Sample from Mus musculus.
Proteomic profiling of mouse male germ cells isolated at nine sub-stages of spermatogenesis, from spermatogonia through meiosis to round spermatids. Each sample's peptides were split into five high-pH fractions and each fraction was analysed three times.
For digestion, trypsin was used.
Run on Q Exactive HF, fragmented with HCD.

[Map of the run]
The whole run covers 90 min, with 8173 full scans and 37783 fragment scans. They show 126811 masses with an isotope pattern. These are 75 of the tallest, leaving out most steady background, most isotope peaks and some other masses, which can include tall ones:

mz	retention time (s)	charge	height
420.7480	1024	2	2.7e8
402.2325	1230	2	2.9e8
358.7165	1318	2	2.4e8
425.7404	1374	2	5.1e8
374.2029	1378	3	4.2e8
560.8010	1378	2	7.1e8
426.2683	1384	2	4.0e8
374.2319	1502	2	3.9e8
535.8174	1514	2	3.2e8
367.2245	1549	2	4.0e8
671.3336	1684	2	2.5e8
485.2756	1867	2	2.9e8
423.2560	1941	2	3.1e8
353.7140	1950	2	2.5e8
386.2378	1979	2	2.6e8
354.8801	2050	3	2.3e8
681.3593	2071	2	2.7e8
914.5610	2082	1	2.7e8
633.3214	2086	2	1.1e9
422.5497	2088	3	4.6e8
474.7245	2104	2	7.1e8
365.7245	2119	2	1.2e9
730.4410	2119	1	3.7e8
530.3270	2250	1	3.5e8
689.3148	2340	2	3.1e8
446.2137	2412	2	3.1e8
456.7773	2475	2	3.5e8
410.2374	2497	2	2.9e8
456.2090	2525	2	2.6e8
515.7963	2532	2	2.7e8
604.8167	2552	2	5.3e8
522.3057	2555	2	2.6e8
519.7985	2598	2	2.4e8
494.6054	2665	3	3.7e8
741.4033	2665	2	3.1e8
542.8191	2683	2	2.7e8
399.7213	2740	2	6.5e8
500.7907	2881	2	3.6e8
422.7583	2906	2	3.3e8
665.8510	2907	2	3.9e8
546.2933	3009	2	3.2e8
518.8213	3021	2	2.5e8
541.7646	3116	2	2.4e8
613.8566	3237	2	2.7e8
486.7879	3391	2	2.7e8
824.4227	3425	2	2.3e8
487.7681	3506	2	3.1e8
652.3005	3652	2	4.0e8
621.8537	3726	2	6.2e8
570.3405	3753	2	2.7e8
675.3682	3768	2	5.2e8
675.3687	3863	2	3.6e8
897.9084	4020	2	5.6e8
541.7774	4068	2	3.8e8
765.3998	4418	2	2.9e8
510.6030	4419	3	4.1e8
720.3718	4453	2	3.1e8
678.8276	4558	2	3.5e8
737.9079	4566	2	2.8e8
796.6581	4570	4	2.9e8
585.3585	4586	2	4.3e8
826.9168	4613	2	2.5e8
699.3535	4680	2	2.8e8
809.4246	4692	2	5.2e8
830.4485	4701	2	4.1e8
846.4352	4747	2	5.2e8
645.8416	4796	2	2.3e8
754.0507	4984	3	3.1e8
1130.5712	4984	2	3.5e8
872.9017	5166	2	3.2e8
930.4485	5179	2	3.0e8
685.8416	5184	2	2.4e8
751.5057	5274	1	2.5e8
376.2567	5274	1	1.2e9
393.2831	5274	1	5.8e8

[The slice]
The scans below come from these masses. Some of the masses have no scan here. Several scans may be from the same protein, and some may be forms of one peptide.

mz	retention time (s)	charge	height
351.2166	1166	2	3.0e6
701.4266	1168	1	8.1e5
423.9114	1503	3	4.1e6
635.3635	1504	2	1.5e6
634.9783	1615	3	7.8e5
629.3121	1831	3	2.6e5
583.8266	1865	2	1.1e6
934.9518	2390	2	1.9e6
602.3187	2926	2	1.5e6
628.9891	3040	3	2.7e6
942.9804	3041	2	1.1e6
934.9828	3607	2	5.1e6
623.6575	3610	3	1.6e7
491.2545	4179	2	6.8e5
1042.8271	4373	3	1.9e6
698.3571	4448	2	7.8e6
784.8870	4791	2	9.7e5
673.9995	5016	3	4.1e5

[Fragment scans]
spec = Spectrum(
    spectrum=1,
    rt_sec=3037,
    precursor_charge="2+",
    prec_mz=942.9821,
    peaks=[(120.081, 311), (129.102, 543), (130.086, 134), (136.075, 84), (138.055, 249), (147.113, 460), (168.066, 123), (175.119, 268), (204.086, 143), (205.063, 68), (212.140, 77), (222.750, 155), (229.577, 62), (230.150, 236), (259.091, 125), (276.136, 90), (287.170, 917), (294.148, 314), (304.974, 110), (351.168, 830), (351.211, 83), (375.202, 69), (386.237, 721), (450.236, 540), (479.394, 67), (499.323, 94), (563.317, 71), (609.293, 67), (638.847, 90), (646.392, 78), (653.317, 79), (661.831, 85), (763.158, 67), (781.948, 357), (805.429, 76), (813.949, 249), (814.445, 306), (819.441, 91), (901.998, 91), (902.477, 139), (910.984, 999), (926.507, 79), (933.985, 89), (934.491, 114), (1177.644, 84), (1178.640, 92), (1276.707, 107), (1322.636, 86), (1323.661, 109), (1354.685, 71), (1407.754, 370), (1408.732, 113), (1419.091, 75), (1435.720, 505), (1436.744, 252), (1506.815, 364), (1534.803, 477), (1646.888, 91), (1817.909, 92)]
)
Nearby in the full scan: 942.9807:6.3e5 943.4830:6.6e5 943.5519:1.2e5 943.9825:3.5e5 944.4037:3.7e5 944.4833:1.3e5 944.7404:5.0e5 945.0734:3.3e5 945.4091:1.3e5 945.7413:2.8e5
Matched peaks: 147.113 y1+ +K, 294.148 y2+ +M(ox), 351.168 y3+ +G, 450.236 y4+ +V, 563.317 y5+ +I, 638.847 y11++, 813.949 y14++ +PPR, 259.091 b2+ +EE, 609.293 b5+ +PPR, 819.441 b7+ +PL, 1322.636 b11+, 661.831 b11++, 1435.720 b12+ +I, 1534.803 b13+ +V, 129.102 y1-H2O+, 130.086 y1-NH3+, 230.150 y2-CH4SO+, 276.136 y2-H2O+, 287.170 y3-CH4SO+, 386.237 y4-CH4SO+, 499.323 y5-CH4SO+, 646.392 y6-CH4SO+, 805.429 y14-NH3++, 653.317 b11-NH3++, 910.984 p-CH4SO++, 933.985 p-H2O++, 351.211 PPR internal, 375.202 NFI internal, 120.081 Imm-F, 814.445 y14++ 13C, 934.491 p-H2O++ 13C
Candidate: EEPPRPLQNNFIVGM(ox)K
Confidence: confident, 99%

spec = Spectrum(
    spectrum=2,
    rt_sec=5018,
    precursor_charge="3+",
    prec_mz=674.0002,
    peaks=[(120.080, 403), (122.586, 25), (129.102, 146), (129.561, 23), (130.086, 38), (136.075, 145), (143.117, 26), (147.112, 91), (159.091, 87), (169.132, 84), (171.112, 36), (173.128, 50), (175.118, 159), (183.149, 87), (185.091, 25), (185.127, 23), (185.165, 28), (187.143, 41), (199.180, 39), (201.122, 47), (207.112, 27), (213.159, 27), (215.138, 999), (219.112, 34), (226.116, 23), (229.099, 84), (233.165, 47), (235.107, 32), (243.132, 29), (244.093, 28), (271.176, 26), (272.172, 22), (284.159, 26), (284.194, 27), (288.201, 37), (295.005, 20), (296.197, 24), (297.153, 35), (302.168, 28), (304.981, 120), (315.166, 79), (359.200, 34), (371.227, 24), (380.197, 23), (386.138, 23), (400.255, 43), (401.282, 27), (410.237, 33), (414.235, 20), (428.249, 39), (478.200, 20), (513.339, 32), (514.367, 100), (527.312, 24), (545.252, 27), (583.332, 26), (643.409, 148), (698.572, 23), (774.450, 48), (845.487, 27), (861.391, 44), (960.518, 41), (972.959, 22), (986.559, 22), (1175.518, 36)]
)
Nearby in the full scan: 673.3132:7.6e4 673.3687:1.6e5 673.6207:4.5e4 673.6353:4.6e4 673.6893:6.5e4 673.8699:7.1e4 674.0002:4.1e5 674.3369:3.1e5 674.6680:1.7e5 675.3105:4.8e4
Matched peaks: 175.118 y1+ +R, 288.201 y2+ +L, 401.282 y3+ +L, 514.367 y4+ +L, 643.409 y5+ +E, 774.450 y6+ +M, 845.487 y7+ +A, 960.518 y8+ +D, 386.138 b3+ +C(pyrocam)LE, 861.391 b7+, 1175.518 b10+ +QAD, 271.176 y2-NH3+, 229.099 a2+
Candidate: C(pyrocam)LEIHPQQADAMELLLR
Confidence: leaning, 70%

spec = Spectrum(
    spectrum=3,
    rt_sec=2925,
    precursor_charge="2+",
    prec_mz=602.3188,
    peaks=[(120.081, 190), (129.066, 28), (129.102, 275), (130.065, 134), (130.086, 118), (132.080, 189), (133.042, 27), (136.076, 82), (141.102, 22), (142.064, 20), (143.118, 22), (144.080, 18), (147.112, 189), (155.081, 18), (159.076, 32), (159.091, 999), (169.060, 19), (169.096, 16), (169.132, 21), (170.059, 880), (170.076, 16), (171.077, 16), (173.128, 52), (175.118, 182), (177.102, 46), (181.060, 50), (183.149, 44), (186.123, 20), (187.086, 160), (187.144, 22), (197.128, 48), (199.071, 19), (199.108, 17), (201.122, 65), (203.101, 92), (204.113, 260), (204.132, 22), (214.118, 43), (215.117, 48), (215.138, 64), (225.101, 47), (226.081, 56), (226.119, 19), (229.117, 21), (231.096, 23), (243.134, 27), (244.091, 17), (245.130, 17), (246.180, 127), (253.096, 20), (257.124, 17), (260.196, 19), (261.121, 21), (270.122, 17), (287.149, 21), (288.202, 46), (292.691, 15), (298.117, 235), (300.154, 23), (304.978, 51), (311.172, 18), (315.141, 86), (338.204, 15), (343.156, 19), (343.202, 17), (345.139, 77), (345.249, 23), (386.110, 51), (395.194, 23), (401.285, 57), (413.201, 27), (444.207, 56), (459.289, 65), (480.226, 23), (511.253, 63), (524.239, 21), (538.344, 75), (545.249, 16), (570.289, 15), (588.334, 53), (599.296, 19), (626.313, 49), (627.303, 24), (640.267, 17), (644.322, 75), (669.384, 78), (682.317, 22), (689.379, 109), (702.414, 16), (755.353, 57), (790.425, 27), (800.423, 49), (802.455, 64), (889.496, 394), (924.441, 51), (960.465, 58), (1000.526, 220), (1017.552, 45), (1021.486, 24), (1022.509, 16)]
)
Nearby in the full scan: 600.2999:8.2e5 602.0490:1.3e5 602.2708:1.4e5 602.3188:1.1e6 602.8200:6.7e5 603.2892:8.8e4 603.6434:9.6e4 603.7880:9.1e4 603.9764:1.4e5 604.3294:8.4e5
Matched peaks: 147.112 y1+ +K, 246.180 y2+ +V, 345.249 y3+ +V, 459.289 y4+ +N, 588.334 y5+ +E, 689.379 y6+ +T, 802.455 y7+ +L, 889.496 y8+ +S, 1017.552 y9+ +Q, 315.141 b2+ +WQ, 129.102 y1-H2O+, 130.086 y1-NH3+, 1000.526 y9-NH3+, 298.117 b2-NH3+, 287.149 a2+, 345.139 TEN internal, 444.207 TENV internal, 159.091 Imm-W
Candidate: WQSLTENVVK
Confidence: confident, 99%

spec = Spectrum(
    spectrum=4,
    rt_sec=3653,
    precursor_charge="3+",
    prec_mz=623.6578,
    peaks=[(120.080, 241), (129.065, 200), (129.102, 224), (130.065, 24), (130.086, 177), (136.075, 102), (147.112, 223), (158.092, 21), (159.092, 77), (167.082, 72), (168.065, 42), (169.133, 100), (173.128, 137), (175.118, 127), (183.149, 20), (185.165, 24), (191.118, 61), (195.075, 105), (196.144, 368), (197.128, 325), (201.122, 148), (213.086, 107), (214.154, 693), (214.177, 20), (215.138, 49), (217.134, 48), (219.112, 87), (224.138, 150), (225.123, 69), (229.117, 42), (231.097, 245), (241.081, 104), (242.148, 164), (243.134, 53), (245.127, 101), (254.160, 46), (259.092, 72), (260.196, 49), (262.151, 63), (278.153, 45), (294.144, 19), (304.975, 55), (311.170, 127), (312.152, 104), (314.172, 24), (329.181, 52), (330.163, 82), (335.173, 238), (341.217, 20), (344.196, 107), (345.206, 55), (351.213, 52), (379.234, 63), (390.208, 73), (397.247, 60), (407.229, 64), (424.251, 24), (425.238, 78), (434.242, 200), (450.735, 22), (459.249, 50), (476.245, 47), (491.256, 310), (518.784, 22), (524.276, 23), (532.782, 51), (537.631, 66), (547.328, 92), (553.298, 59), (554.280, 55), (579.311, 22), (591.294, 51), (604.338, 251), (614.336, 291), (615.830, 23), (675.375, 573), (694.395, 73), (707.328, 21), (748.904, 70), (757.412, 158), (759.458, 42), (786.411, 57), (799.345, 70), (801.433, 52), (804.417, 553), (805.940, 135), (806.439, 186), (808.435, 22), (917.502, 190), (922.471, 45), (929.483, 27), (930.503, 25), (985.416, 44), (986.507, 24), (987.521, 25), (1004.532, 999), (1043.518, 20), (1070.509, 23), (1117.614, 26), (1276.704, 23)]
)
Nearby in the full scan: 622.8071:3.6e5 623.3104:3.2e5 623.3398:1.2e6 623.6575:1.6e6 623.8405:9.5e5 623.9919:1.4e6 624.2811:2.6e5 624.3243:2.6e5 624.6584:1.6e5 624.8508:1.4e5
Compared with scan 1, the neutral mass is about 16.00 Da lighter. Recurring here: scan 1's b2+ and y1+. Shifted by that mass, divided by the ion's charge: that scan's y2+ to 278.153, y3+ to 335.173, y4+ to 434.242, y5+ to 547.328, y14++ to 805.940.
Matched peaks: 147.112 y1+ +K, 278.153 y2+ +M, 335.173 y3+ +G, 434.242 y4+ +V, 547.328 y5+ +I, 694.395 y6+ +F, 808.435 y7+ +N, 922.471 y8+ +N, 757.412 y13++, 805.940 y14++ +P, 537.631 y14+++, 259.092 b2+ +EE, 129.102 y1-H2O+, 130.086 y1-NH3+, 748.904 y13-NH3++, 241.081 b2-H2O+, 591.294 b5-H2O+, 801.433 b7-H2O+, 929.483 b8-H2O+, 1043.518 b9-H2O+, 231.097 a2+, 351.213 PPR internal, 120.080 Imm-F, 806.439 y14++ 13C
Candidate: EEPPRPLQNNFIVGMK
Confidence: confident, 99%

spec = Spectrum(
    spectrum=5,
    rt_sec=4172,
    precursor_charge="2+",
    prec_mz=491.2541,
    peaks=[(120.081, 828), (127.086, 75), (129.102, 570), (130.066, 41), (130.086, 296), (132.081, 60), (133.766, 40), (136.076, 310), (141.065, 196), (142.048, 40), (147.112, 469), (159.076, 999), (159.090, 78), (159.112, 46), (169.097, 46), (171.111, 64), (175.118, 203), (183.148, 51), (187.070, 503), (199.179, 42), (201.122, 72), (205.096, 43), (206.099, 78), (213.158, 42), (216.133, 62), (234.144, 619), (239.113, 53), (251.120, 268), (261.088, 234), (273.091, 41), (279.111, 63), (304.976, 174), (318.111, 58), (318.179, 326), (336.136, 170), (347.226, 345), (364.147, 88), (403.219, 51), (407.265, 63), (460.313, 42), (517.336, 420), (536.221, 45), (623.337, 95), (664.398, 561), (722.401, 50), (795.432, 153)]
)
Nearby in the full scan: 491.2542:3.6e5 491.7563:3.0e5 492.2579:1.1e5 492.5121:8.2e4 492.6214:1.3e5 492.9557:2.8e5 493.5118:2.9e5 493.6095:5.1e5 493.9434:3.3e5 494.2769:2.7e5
Matched peaks: 147.112 y1+ +K, 234.144 y2+ +S, 347.226 y3+ +L, 460.313 y4+ +I, 517.336 y5+ +G, 664.398 y6+ +F, 795.432 y7+ +M, 187.070 b2+ +DA, 318.111 b3+ +M, 129.102 y1-H2O+, 130.086 y1-NH3+, 216.133 y2-H2O+, 159.076 a2+, 171.111 GI internal, 201.122 LS internal, 205.096 FG internal, 318.179 FGI internal, 336.136 MFG internal, 120.081 Imm-F
Candidate: DAMFGILSK
Confidence: confident, 99%

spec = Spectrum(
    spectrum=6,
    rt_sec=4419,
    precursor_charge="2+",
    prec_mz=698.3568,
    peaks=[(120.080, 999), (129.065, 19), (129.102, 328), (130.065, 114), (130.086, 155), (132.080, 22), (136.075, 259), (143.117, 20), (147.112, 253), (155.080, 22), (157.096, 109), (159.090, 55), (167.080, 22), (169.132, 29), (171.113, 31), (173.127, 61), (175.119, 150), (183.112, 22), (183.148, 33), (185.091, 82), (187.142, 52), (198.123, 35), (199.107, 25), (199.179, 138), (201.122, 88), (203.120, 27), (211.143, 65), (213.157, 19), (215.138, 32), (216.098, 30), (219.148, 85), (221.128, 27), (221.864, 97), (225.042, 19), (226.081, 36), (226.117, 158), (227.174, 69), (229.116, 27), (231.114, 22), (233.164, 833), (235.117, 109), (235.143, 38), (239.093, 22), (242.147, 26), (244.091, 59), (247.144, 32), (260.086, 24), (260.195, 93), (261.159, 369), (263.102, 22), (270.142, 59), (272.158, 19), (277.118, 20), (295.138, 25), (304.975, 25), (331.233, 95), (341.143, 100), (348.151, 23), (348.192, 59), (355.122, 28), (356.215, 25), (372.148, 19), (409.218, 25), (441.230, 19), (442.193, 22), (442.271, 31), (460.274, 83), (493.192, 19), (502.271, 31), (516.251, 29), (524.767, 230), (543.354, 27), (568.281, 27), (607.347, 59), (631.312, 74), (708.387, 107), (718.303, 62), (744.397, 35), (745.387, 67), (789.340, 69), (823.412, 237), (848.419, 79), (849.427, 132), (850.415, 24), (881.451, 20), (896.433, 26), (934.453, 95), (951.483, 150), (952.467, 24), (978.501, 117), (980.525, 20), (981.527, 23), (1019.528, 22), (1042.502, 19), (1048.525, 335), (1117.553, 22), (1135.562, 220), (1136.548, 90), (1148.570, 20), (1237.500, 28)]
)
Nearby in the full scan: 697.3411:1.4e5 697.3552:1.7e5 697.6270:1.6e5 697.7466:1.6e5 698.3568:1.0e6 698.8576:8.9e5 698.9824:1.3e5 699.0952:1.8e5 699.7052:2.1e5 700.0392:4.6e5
Matched peaks: 147.112 y1+ +K, 260.195 y2+ +L, 331.233 y3+ +A, 460.274 y4+ +E, 607.347 y5+ +F, 708.387 y6+ +T, 823.412 y7+ +D, 951.483 y8+ +Q, 1048.525 y9+ +P, 524.767 y9++, 1135.562 y10+ +S, 568.281 y10++, 261.159 b2+ +FL, 348.192 b3+ +S, 129.102 y1-H2O+, 130.086 y1-NH3+, 442.271 y4-H2O+, 934.453 y8-NH3+, 516.251 y9-NH3++, 1117.553 y10-H2O+, 233.164 a2+, 157.096 SP-CO internal, 167.080 SP-H2O internal, 173.127 LS-CO internal, 183.112 LS-H2O internal, 185.091 SP internal, 198.123 PQ-CO internal, 201.122 LS internal, 216.098 QD-CO internal, 226.117 PQ internal, 244.091 QD internal, 277.118 FE internal, 341.143 PQD internal, 442.193 PQDT internal, 493.192 DTFE internal, 718.303 PQDTFE internal, 120.080 Imm-F
Candidate: FLSPQDTFEALK
Confidence: confident, 99%

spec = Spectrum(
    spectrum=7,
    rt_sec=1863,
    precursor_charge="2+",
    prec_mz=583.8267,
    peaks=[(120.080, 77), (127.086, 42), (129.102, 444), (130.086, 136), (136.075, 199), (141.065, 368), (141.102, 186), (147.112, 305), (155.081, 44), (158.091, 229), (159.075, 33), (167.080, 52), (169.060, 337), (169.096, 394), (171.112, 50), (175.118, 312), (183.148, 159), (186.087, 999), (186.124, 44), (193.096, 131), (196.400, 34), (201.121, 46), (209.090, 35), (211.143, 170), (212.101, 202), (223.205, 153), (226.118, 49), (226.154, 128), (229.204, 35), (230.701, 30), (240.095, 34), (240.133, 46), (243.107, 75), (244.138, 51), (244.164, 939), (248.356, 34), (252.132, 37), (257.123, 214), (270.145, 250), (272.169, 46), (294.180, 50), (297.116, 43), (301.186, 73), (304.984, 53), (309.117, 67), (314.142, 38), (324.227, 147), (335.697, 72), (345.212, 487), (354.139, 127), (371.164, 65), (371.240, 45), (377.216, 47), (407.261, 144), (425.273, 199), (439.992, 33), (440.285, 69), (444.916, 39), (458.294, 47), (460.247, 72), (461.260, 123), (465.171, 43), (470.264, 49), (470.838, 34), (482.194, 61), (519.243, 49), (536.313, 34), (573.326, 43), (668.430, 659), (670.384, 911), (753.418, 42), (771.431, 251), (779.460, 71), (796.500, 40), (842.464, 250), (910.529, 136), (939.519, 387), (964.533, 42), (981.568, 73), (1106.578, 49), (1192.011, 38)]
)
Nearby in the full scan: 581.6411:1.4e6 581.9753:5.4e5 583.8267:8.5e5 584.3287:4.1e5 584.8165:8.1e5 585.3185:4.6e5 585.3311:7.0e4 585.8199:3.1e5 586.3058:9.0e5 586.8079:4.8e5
Matched peaks: 147.112 y1+ +K, 244.164 y2+ +P, 345.212 y3+ +T, 458.294 y4+ +L, 668.430 y6+ +PL, 910.529 y8+ +NQ, 981.568 y9+ +A, 186.087 b2+ +AN, 257.123 b3+ +A, 371.164 b4+ +N, 129.102 y1-H2O+, 130.086 y1-NH3+, 226.154 y2-H2O+, 440.285 y4-H2O+, 779.460 y7-NH3+, 964.533 y9-NH3+, 169.060 b2-NH3+, 240.095 b3-NH3+, 354.139 b4-NH3+, 482.194 b5-NH3+, 158.091 a2+, 183.148 PL-CO internal, 211.143 PL internal, 226.118 QP internal, 243.107 NQ internal, 314.142 ANQ internal, 324.227 PLL internal, 425.273 PLLT internal
Candidate: ANANQPLLTPK
Confidence: confident, 99%

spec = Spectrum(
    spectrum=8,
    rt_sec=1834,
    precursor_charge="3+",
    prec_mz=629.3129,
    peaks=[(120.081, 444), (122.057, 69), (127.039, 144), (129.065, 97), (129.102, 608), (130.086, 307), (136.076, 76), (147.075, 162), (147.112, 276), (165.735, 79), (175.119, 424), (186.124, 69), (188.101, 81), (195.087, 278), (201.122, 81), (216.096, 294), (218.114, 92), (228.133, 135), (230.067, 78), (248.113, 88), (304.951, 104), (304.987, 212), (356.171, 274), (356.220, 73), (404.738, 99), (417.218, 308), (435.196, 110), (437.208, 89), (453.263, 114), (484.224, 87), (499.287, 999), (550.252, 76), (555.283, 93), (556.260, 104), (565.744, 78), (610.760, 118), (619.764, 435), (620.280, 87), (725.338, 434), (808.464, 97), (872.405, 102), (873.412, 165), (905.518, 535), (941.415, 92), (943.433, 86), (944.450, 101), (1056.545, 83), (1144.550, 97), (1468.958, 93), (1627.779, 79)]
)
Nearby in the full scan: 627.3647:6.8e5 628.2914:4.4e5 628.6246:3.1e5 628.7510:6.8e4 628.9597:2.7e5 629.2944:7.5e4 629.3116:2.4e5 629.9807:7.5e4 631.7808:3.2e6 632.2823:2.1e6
Matched peaks: 175.119 y1+ +R, 808.464 y7+, 404.738 y7++, 905.518 y8+ +P, 453.263 y8++, 216.096 b2+ +QS, 188.101 a2+
Candidate: QSMGPSGQAHPPPQTLPR
Confidence: tentative, 60%
Probably mixed in: AFHGAAGEAGAAFGNHGANR, charge 3, m/z 628.29; its peaks: 356.171 b3+, 417.218 y4+, 725.338 y7+, 872.405 y8+

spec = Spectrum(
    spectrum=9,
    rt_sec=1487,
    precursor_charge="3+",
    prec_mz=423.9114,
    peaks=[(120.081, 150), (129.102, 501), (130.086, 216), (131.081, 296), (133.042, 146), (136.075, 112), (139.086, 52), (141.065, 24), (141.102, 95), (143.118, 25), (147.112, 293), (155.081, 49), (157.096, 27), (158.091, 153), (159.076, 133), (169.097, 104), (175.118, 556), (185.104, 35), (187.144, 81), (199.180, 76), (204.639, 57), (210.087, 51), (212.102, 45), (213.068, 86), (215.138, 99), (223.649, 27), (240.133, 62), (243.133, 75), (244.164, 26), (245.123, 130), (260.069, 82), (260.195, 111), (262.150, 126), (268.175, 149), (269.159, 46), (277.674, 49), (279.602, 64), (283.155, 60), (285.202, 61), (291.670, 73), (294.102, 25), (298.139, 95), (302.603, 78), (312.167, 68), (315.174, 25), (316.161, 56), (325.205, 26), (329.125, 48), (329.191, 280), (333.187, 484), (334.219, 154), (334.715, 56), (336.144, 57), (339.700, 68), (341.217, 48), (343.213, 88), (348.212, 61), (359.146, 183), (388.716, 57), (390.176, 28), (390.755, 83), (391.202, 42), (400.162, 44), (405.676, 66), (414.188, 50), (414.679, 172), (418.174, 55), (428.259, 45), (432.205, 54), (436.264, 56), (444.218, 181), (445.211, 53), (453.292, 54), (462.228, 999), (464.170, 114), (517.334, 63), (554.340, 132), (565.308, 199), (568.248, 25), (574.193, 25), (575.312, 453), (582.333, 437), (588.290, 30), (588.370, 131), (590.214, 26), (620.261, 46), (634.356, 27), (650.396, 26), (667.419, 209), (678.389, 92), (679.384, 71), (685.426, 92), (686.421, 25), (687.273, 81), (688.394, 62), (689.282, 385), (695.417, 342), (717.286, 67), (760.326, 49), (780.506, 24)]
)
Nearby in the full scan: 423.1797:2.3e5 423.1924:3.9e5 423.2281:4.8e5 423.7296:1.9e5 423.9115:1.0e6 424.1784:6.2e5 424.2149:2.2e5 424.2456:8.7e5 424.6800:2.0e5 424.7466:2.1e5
Matched peaks: 175.118 y1+ +R, 262.150 y2+ +S, 333.187 y3+ +A, 462.228 y4+ +E, 575.312 y5+ +L, 688.394 y6+ +L, 285.202 b2+ +KR, 453.292 b4+ +PA, 582.333 b5+ +E, 291.670 b5++, 695.417 b6+ +L, 348.212 b6++, 158.091 y1-NH3+, 245.123 y2-NH3+, 315.174 y3-H2O+, 316.161 y3-NH3+, 444.218 y4-H2O+, 268.175 b2-NH3+, 436.264 b4-NH3+, 565.308 b5-NH3+, 283.155 b5-NH3++, 678.389 b6-NH3+, 339.700 b6-NH3++, 554.340 a5+, 667.419 a6+, 131.081 AS-CO internal, 141.065 AS-H2O internal, 141.102 PA-CO internal, 159.076 AS internal, 169.097 PA internal, 215.138 EL-CO internal, 243.133 EL internal, 298.139 PAE internal
Candidate: KRPAELLEASR
Confidence: confident, 99%

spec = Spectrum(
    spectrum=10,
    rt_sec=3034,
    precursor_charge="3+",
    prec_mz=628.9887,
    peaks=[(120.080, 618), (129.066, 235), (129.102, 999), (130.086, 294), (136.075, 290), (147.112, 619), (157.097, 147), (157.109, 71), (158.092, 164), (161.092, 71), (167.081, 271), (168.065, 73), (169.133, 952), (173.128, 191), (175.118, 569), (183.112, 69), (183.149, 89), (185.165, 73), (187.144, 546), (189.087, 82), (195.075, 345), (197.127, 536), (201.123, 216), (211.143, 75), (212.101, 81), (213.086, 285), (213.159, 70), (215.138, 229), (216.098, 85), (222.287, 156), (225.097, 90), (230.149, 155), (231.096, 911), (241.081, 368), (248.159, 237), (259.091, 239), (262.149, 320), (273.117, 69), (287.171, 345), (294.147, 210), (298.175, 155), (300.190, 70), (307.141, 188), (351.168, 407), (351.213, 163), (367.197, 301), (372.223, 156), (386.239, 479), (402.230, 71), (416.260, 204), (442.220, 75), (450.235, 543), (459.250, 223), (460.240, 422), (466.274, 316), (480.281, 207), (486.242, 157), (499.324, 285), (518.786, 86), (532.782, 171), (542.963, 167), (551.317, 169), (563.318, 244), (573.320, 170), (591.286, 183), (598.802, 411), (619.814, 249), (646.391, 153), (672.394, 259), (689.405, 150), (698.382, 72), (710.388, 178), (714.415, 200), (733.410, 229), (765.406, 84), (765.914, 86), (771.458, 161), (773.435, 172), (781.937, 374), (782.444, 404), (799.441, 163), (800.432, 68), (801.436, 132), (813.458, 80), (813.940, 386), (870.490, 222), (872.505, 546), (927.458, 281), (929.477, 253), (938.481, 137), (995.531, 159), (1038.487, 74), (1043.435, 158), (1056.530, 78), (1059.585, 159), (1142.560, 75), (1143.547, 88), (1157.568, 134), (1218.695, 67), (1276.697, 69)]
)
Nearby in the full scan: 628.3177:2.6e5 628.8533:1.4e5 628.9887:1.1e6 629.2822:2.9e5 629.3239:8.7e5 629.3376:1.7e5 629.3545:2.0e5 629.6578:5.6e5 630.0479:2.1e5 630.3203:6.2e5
The same neutral mass as scan 1, at another charge and at about the same time. Shared peaks include that scan's b2+, y1+, y2+, y3+, y4+, y5+ and y14++.
Matched peaks: 147.112 y1+ +K, 294.147 y2+ +M(ox), 351.168 y3+ +G, 450.235 y4+ +V, 563.318 y5+ +I, 710.388 y6+ +F, 938.481 y8+ +NN, 765.406 y13++, 813.940 y14++ +P, 542.963 y14+++, 259.091 b2+ +EE, 129.102 y1-H2O+, 130.086 y1-NH3+, 230.149 y2-CH4SO+, 287.171 y3-CH4SO+, 386.239 y4-CH4SO+, 499.324 y5-CH4SO+, 646.391 y6-CH4SO+, 733.410 y13-CH4SO++, 781.937 y14-CH4SO++, 241.081 b2-H2O+, 591.286 b5-H2O+, 929.477 b8-H2O+, 1157.568 b10-H2O+, 231.096 a2+, 351.213 PPR internal, 689.405 PPRPLQ internal, 120.080 Imm-F, 765.914 y13++ 13C, 782.444 y14-CH4SO++ 13C
Candidate: EEPPRPLQNNFIVGM(ox)K
Confidence: confident, 99%

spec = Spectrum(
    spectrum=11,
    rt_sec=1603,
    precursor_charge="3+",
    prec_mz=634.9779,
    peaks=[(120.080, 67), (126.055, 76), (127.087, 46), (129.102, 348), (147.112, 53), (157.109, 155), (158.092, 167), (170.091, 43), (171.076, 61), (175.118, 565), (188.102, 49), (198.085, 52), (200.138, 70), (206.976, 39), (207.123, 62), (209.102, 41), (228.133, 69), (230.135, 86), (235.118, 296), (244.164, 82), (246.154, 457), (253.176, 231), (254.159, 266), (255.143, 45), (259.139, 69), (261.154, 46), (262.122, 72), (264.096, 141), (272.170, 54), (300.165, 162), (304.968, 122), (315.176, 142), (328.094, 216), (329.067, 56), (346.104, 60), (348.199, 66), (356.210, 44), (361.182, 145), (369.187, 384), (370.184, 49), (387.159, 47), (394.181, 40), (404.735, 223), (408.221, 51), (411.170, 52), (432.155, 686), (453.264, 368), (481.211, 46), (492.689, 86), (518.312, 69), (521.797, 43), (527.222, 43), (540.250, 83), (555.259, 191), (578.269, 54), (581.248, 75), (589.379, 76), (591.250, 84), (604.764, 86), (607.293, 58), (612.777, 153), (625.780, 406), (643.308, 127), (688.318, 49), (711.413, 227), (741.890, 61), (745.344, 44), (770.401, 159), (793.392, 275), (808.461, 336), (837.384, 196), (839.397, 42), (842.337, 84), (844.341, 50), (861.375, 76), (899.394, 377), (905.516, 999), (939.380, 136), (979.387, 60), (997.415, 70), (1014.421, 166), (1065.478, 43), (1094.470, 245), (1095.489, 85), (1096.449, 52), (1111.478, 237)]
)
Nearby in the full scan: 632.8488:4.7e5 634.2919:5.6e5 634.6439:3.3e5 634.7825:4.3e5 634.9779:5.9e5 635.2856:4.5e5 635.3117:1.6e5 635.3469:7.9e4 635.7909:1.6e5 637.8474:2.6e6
Matched peaks: 175.118 y1+ +R, 272.170 y2+ +P, 711.413 y6+, 356.210 y6++, 808.461 y7+ +P, 404.735 y7++, 905.516 y8+ +P, 453.264 y8++, 521.797 y9++ +H, 741.890 y14++, 770.401 y15++ +G, 997.415 b10+, 1094.470 b11+ +P, 157.109 y1-H2O+, 158.092 y1-NH3+, 254.159 y2-H2O+, 255.143 y2-NH3+, 198.085 b2-H2O+, 346.104 b3-NH3+, 842.337 b9-H2O+, 188.102 a2+, 394.181 GQAH internal, 578.269 PSGQAH internal
Candidate: QSM(ox)GPSGQAHPPPQTLPR picked at isotope +1
Confidence: fairly confident, 90%

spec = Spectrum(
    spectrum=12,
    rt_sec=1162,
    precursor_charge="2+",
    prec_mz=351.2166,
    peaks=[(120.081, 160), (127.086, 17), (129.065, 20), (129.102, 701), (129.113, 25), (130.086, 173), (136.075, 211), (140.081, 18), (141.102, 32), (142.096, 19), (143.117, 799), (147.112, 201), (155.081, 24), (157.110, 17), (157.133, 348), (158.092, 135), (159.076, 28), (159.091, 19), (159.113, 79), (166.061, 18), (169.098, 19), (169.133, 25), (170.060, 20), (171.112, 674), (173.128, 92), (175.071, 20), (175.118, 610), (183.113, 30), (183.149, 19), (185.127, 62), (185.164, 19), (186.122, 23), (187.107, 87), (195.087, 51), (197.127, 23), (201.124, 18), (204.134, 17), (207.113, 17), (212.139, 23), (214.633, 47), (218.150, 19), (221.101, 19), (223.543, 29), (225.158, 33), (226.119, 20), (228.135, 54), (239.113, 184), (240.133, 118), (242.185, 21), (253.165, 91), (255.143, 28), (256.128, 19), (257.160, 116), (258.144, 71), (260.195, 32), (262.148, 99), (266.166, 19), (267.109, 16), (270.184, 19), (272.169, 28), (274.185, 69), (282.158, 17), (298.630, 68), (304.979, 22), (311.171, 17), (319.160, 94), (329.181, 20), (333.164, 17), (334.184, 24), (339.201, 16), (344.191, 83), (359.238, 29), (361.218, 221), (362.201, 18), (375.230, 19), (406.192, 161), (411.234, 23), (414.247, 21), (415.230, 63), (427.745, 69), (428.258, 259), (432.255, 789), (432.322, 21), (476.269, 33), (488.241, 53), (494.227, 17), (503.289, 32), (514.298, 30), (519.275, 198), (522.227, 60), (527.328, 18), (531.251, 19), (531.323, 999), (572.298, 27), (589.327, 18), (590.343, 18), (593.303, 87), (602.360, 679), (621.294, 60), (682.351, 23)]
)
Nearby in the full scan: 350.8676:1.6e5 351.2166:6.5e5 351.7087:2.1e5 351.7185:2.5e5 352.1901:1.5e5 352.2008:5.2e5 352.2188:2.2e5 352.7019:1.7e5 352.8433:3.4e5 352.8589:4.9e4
Matched peaks: 175.118 y1+ +R, 274.185 y2+ +V, 361.218 y3+ +S, 432.255 y4+ +A, 531.323 y5+ +V, 266.166 y5++, 602.360 y6+ +A, 171.112 b2+ +VA, 157.110 y1-H2O+, 158.092 y1-NH3+, 257.160 y2-NH3+, 344.191 y3-NH3+, 414.247 y4-H2O+, 415.230 y4-NH3+, 514.298 y5-NH3+, 143.117 a2+, 242.185 a3+, 159.076 AS internal, 159.113 SV-CO internal, 169.098 SV-H2O internal, 187.107 SV internal, 240.133 VAS-H2O internal, 258.144 VAS internal, 329.181 AVAS internal, 129.113 Imm-R
Candidate: VAVASVR
Confidence: confident, 99%

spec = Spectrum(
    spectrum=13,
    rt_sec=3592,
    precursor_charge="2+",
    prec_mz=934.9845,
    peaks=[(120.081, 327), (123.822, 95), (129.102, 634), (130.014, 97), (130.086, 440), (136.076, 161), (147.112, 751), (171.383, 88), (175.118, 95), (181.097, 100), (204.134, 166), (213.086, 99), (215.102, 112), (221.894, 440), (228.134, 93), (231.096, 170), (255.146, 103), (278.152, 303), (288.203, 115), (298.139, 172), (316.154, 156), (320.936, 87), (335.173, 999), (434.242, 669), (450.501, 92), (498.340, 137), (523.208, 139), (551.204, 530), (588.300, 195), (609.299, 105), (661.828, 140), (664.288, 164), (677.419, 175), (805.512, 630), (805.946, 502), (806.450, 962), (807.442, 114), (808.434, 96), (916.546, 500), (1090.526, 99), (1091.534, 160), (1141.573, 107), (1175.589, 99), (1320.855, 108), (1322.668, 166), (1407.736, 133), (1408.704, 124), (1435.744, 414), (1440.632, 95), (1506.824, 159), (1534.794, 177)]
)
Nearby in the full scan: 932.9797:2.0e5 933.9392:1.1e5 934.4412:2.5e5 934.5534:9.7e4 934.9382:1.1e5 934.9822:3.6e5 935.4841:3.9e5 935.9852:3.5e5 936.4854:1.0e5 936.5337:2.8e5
Same neutral mass as scan 4, at another charge. Shared peaks include that scan's y1+, y2+, y3+, y4+, y7+ and y14++.
Matched peaks: 147.112 y1+ +K, 278.152 y2+ +M, 335.173 y3+ +G, 434.242 y4+ +V, 808.434 y7+ +NFI, 805.946 y14++, 609.299 b5+, 1175.589 b10+, 588.300 b10++, 1322.668 b11+ +F, 661.828 b11++, 1435.744 b12+ +I, 1534.794 b13+ +V, 129.102 y1-H2O+, 130.086 y1-NH3+, 231.096 a2+, 1407.736 a12+, 120.081 Imm-F, 806.450 y14++ 13C
Candidate: EEPPRPLQNNFIVGMK
Confidence: confident, 99%

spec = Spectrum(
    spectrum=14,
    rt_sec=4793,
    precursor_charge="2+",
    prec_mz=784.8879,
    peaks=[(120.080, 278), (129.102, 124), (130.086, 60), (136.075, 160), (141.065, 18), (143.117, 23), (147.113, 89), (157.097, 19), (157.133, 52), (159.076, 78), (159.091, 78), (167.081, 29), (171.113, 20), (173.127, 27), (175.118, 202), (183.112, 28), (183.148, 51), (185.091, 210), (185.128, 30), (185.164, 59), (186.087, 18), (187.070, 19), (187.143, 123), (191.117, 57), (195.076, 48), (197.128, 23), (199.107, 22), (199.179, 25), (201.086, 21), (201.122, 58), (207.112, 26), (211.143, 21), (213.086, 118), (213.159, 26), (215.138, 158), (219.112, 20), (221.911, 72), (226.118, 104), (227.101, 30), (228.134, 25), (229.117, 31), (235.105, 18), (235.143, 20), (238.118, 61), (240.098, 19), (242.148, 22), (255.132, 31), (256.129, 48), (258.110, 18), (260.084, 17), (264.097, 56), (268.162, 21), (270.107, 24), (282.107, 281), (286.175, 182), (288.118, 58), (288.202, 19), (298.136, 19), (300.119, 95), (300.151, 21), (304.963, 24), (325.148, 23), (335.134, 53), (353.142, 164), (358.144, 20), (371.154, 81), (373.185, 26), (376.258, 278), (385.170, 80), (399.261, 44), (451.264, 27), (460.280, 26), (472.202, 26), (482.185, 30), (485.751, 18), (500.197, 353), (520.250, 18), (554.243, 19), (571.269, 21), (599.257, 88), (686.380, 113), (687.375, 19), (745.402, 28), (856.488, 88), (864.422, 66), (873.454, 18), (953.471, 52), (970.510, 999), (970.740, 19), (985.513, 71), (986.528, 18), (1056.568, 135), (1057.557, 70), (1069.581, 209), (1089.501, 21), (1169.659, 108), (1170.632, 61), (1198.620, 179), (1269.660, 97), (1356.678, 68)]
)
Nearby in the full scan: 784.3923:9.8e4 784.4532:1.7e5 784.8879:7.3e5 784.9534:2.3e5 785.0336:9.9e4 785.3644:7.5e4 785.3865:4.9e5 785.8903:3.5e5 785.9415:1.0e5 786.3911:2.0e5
Matched peaks: 175.118 y1+ +R, 288.202 y2+ +L, 451.264 y3+ +Y, 745.402 y5+ +FF, 873.454 y6+ +Q, 970.510 y7+ +P, 485.751 y7++, 1069.581 y8+ +V, 1198.620 y9+ +E, 1269.660 y10+ +A, 1356.678 y11+ +S, 213.086 b2+ +DP, 300.119 b3+ +S, 371.154 b4+ +A, 500.197 b5+ +E, 599.257 b6+ +V, 953.471 y7-NH3+, 195.076 b2-H2O+, 282.107 b3-H2O+, 353.142 b4-H2O+, 482.185 b5-H2O+, 185.091 a2+, 472.202 a5+, 571.269 a6+, 141.065 SA-H2O internal, 159.076 SA internal, 197.128 VP internal, 201.086 AE internal, 201.122 EV-CO internal, 226.118 PQ internal, 229.117 EV internal, 238.118 PSA-H2O internal, 256.129 PSA internal, 270.107 SAE-H2O internal, 288.118 SAE internal, 373.185 PQF internal, 385.170 PSAE internal, 520.250 PQFF internal, 120.080 Imm-F, 136.075 Imm-Y
Candidate: DPSAEVPQFFYLR
Confidence: confident, 99%

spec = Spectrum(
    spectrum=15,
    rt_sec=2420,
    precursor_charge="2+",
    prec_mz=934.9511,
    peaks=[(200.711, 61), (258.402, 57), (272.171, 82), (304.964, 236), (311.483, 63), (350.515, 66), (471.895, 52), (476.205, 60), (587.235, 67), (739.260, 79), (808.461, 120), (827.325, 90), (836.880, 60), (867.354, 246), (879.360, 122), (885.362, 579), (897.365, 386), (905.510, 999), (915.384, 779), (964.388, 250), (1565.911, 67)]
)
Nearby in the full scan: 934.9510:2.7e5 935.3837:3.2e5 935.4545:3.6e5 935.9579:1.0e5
Matched peaks: 272.171 y2+ +PR, 808.461 y7+, 905.510 y8+ +P, 827.325 b9+, 964.388 b10+ +H, 739.260 b8-NH3+
Candidate: (pyro)-QSMGPSGQAHPPPQTLPR
Confidence: tentative, 60%

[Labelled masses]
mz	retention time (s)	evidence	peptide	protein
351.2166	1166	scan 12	VAVASVR	Riox1
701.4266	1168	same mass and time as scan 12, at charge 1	VAVASVR	Riox1
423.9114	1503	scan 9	KRPAELLEASR	Riox1
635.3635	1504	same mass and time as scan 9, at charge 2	KRPAELLEASR	Riox1
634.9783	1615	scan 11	QSM(ox)GPSGQAHPPPQTLPR picked at isotope +1	Rbm12
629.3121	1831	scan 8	QSMGPSGQAHPPPQTLPR (uncertain)	Rbm12, if the peptide is right
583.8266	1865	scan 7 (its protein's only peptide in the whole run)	ANANQPLLTPK	Jade2 (rests on one peptide)
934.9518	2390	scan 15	(pyro)-QSMGPSGQAHPPPQTLPR (uncertain)	Rbm12, if the peptide is right
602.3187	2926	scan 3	WQSLTENVVK	Smg1
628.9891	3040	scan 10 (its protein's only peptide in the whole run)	EEPPRPLQNNFIVGM(ox)K	Scml2 (rests on one peptide)
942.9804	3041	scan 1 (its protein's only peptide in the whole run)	EEPPRPLQNNFIVGM(ox)K	Scml2 (rests on one peptide)
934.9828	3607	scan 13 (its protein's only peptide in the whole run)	EEPPRPLQNNFIVGMK	Scml2 (rests on one peptide)
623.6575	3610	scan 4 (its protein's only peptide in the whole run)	EEPPRPLQNNFIVGMK	Scml2 (rests on one peptide)
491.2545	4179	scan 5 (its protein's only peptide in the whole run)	DAMFGILSK	Ssh1 (rests on one peptide)
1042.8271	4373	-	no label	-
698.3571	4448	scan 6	FLSPQDTFEALK	Rbm12
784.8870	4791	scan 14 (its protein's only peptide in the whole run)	DPSAEVPQFFYLR	Stk11ip (rests on one peptide)
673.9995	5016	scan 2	C(pyrocam)LEIHPQQADAMELLLR (uncertain)	Riox1, if the peptide is right

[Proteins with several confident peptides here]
- Scans 6 and 11: 2 peptides of RNA-binding protein 12 (Rbm12, Q8R4X3). These scans cover residues 350-361 and 393-410 of its 992 residues. Scans 8 and 15 may belong here too.
- Scans 9 and 12: 2 peptides of Ribosomal oxygenase 1 (Riox1, Q9JJF3). These scans cover residues 72-78 and 82-92 of its 603 residues. Scan 2 may belong here too.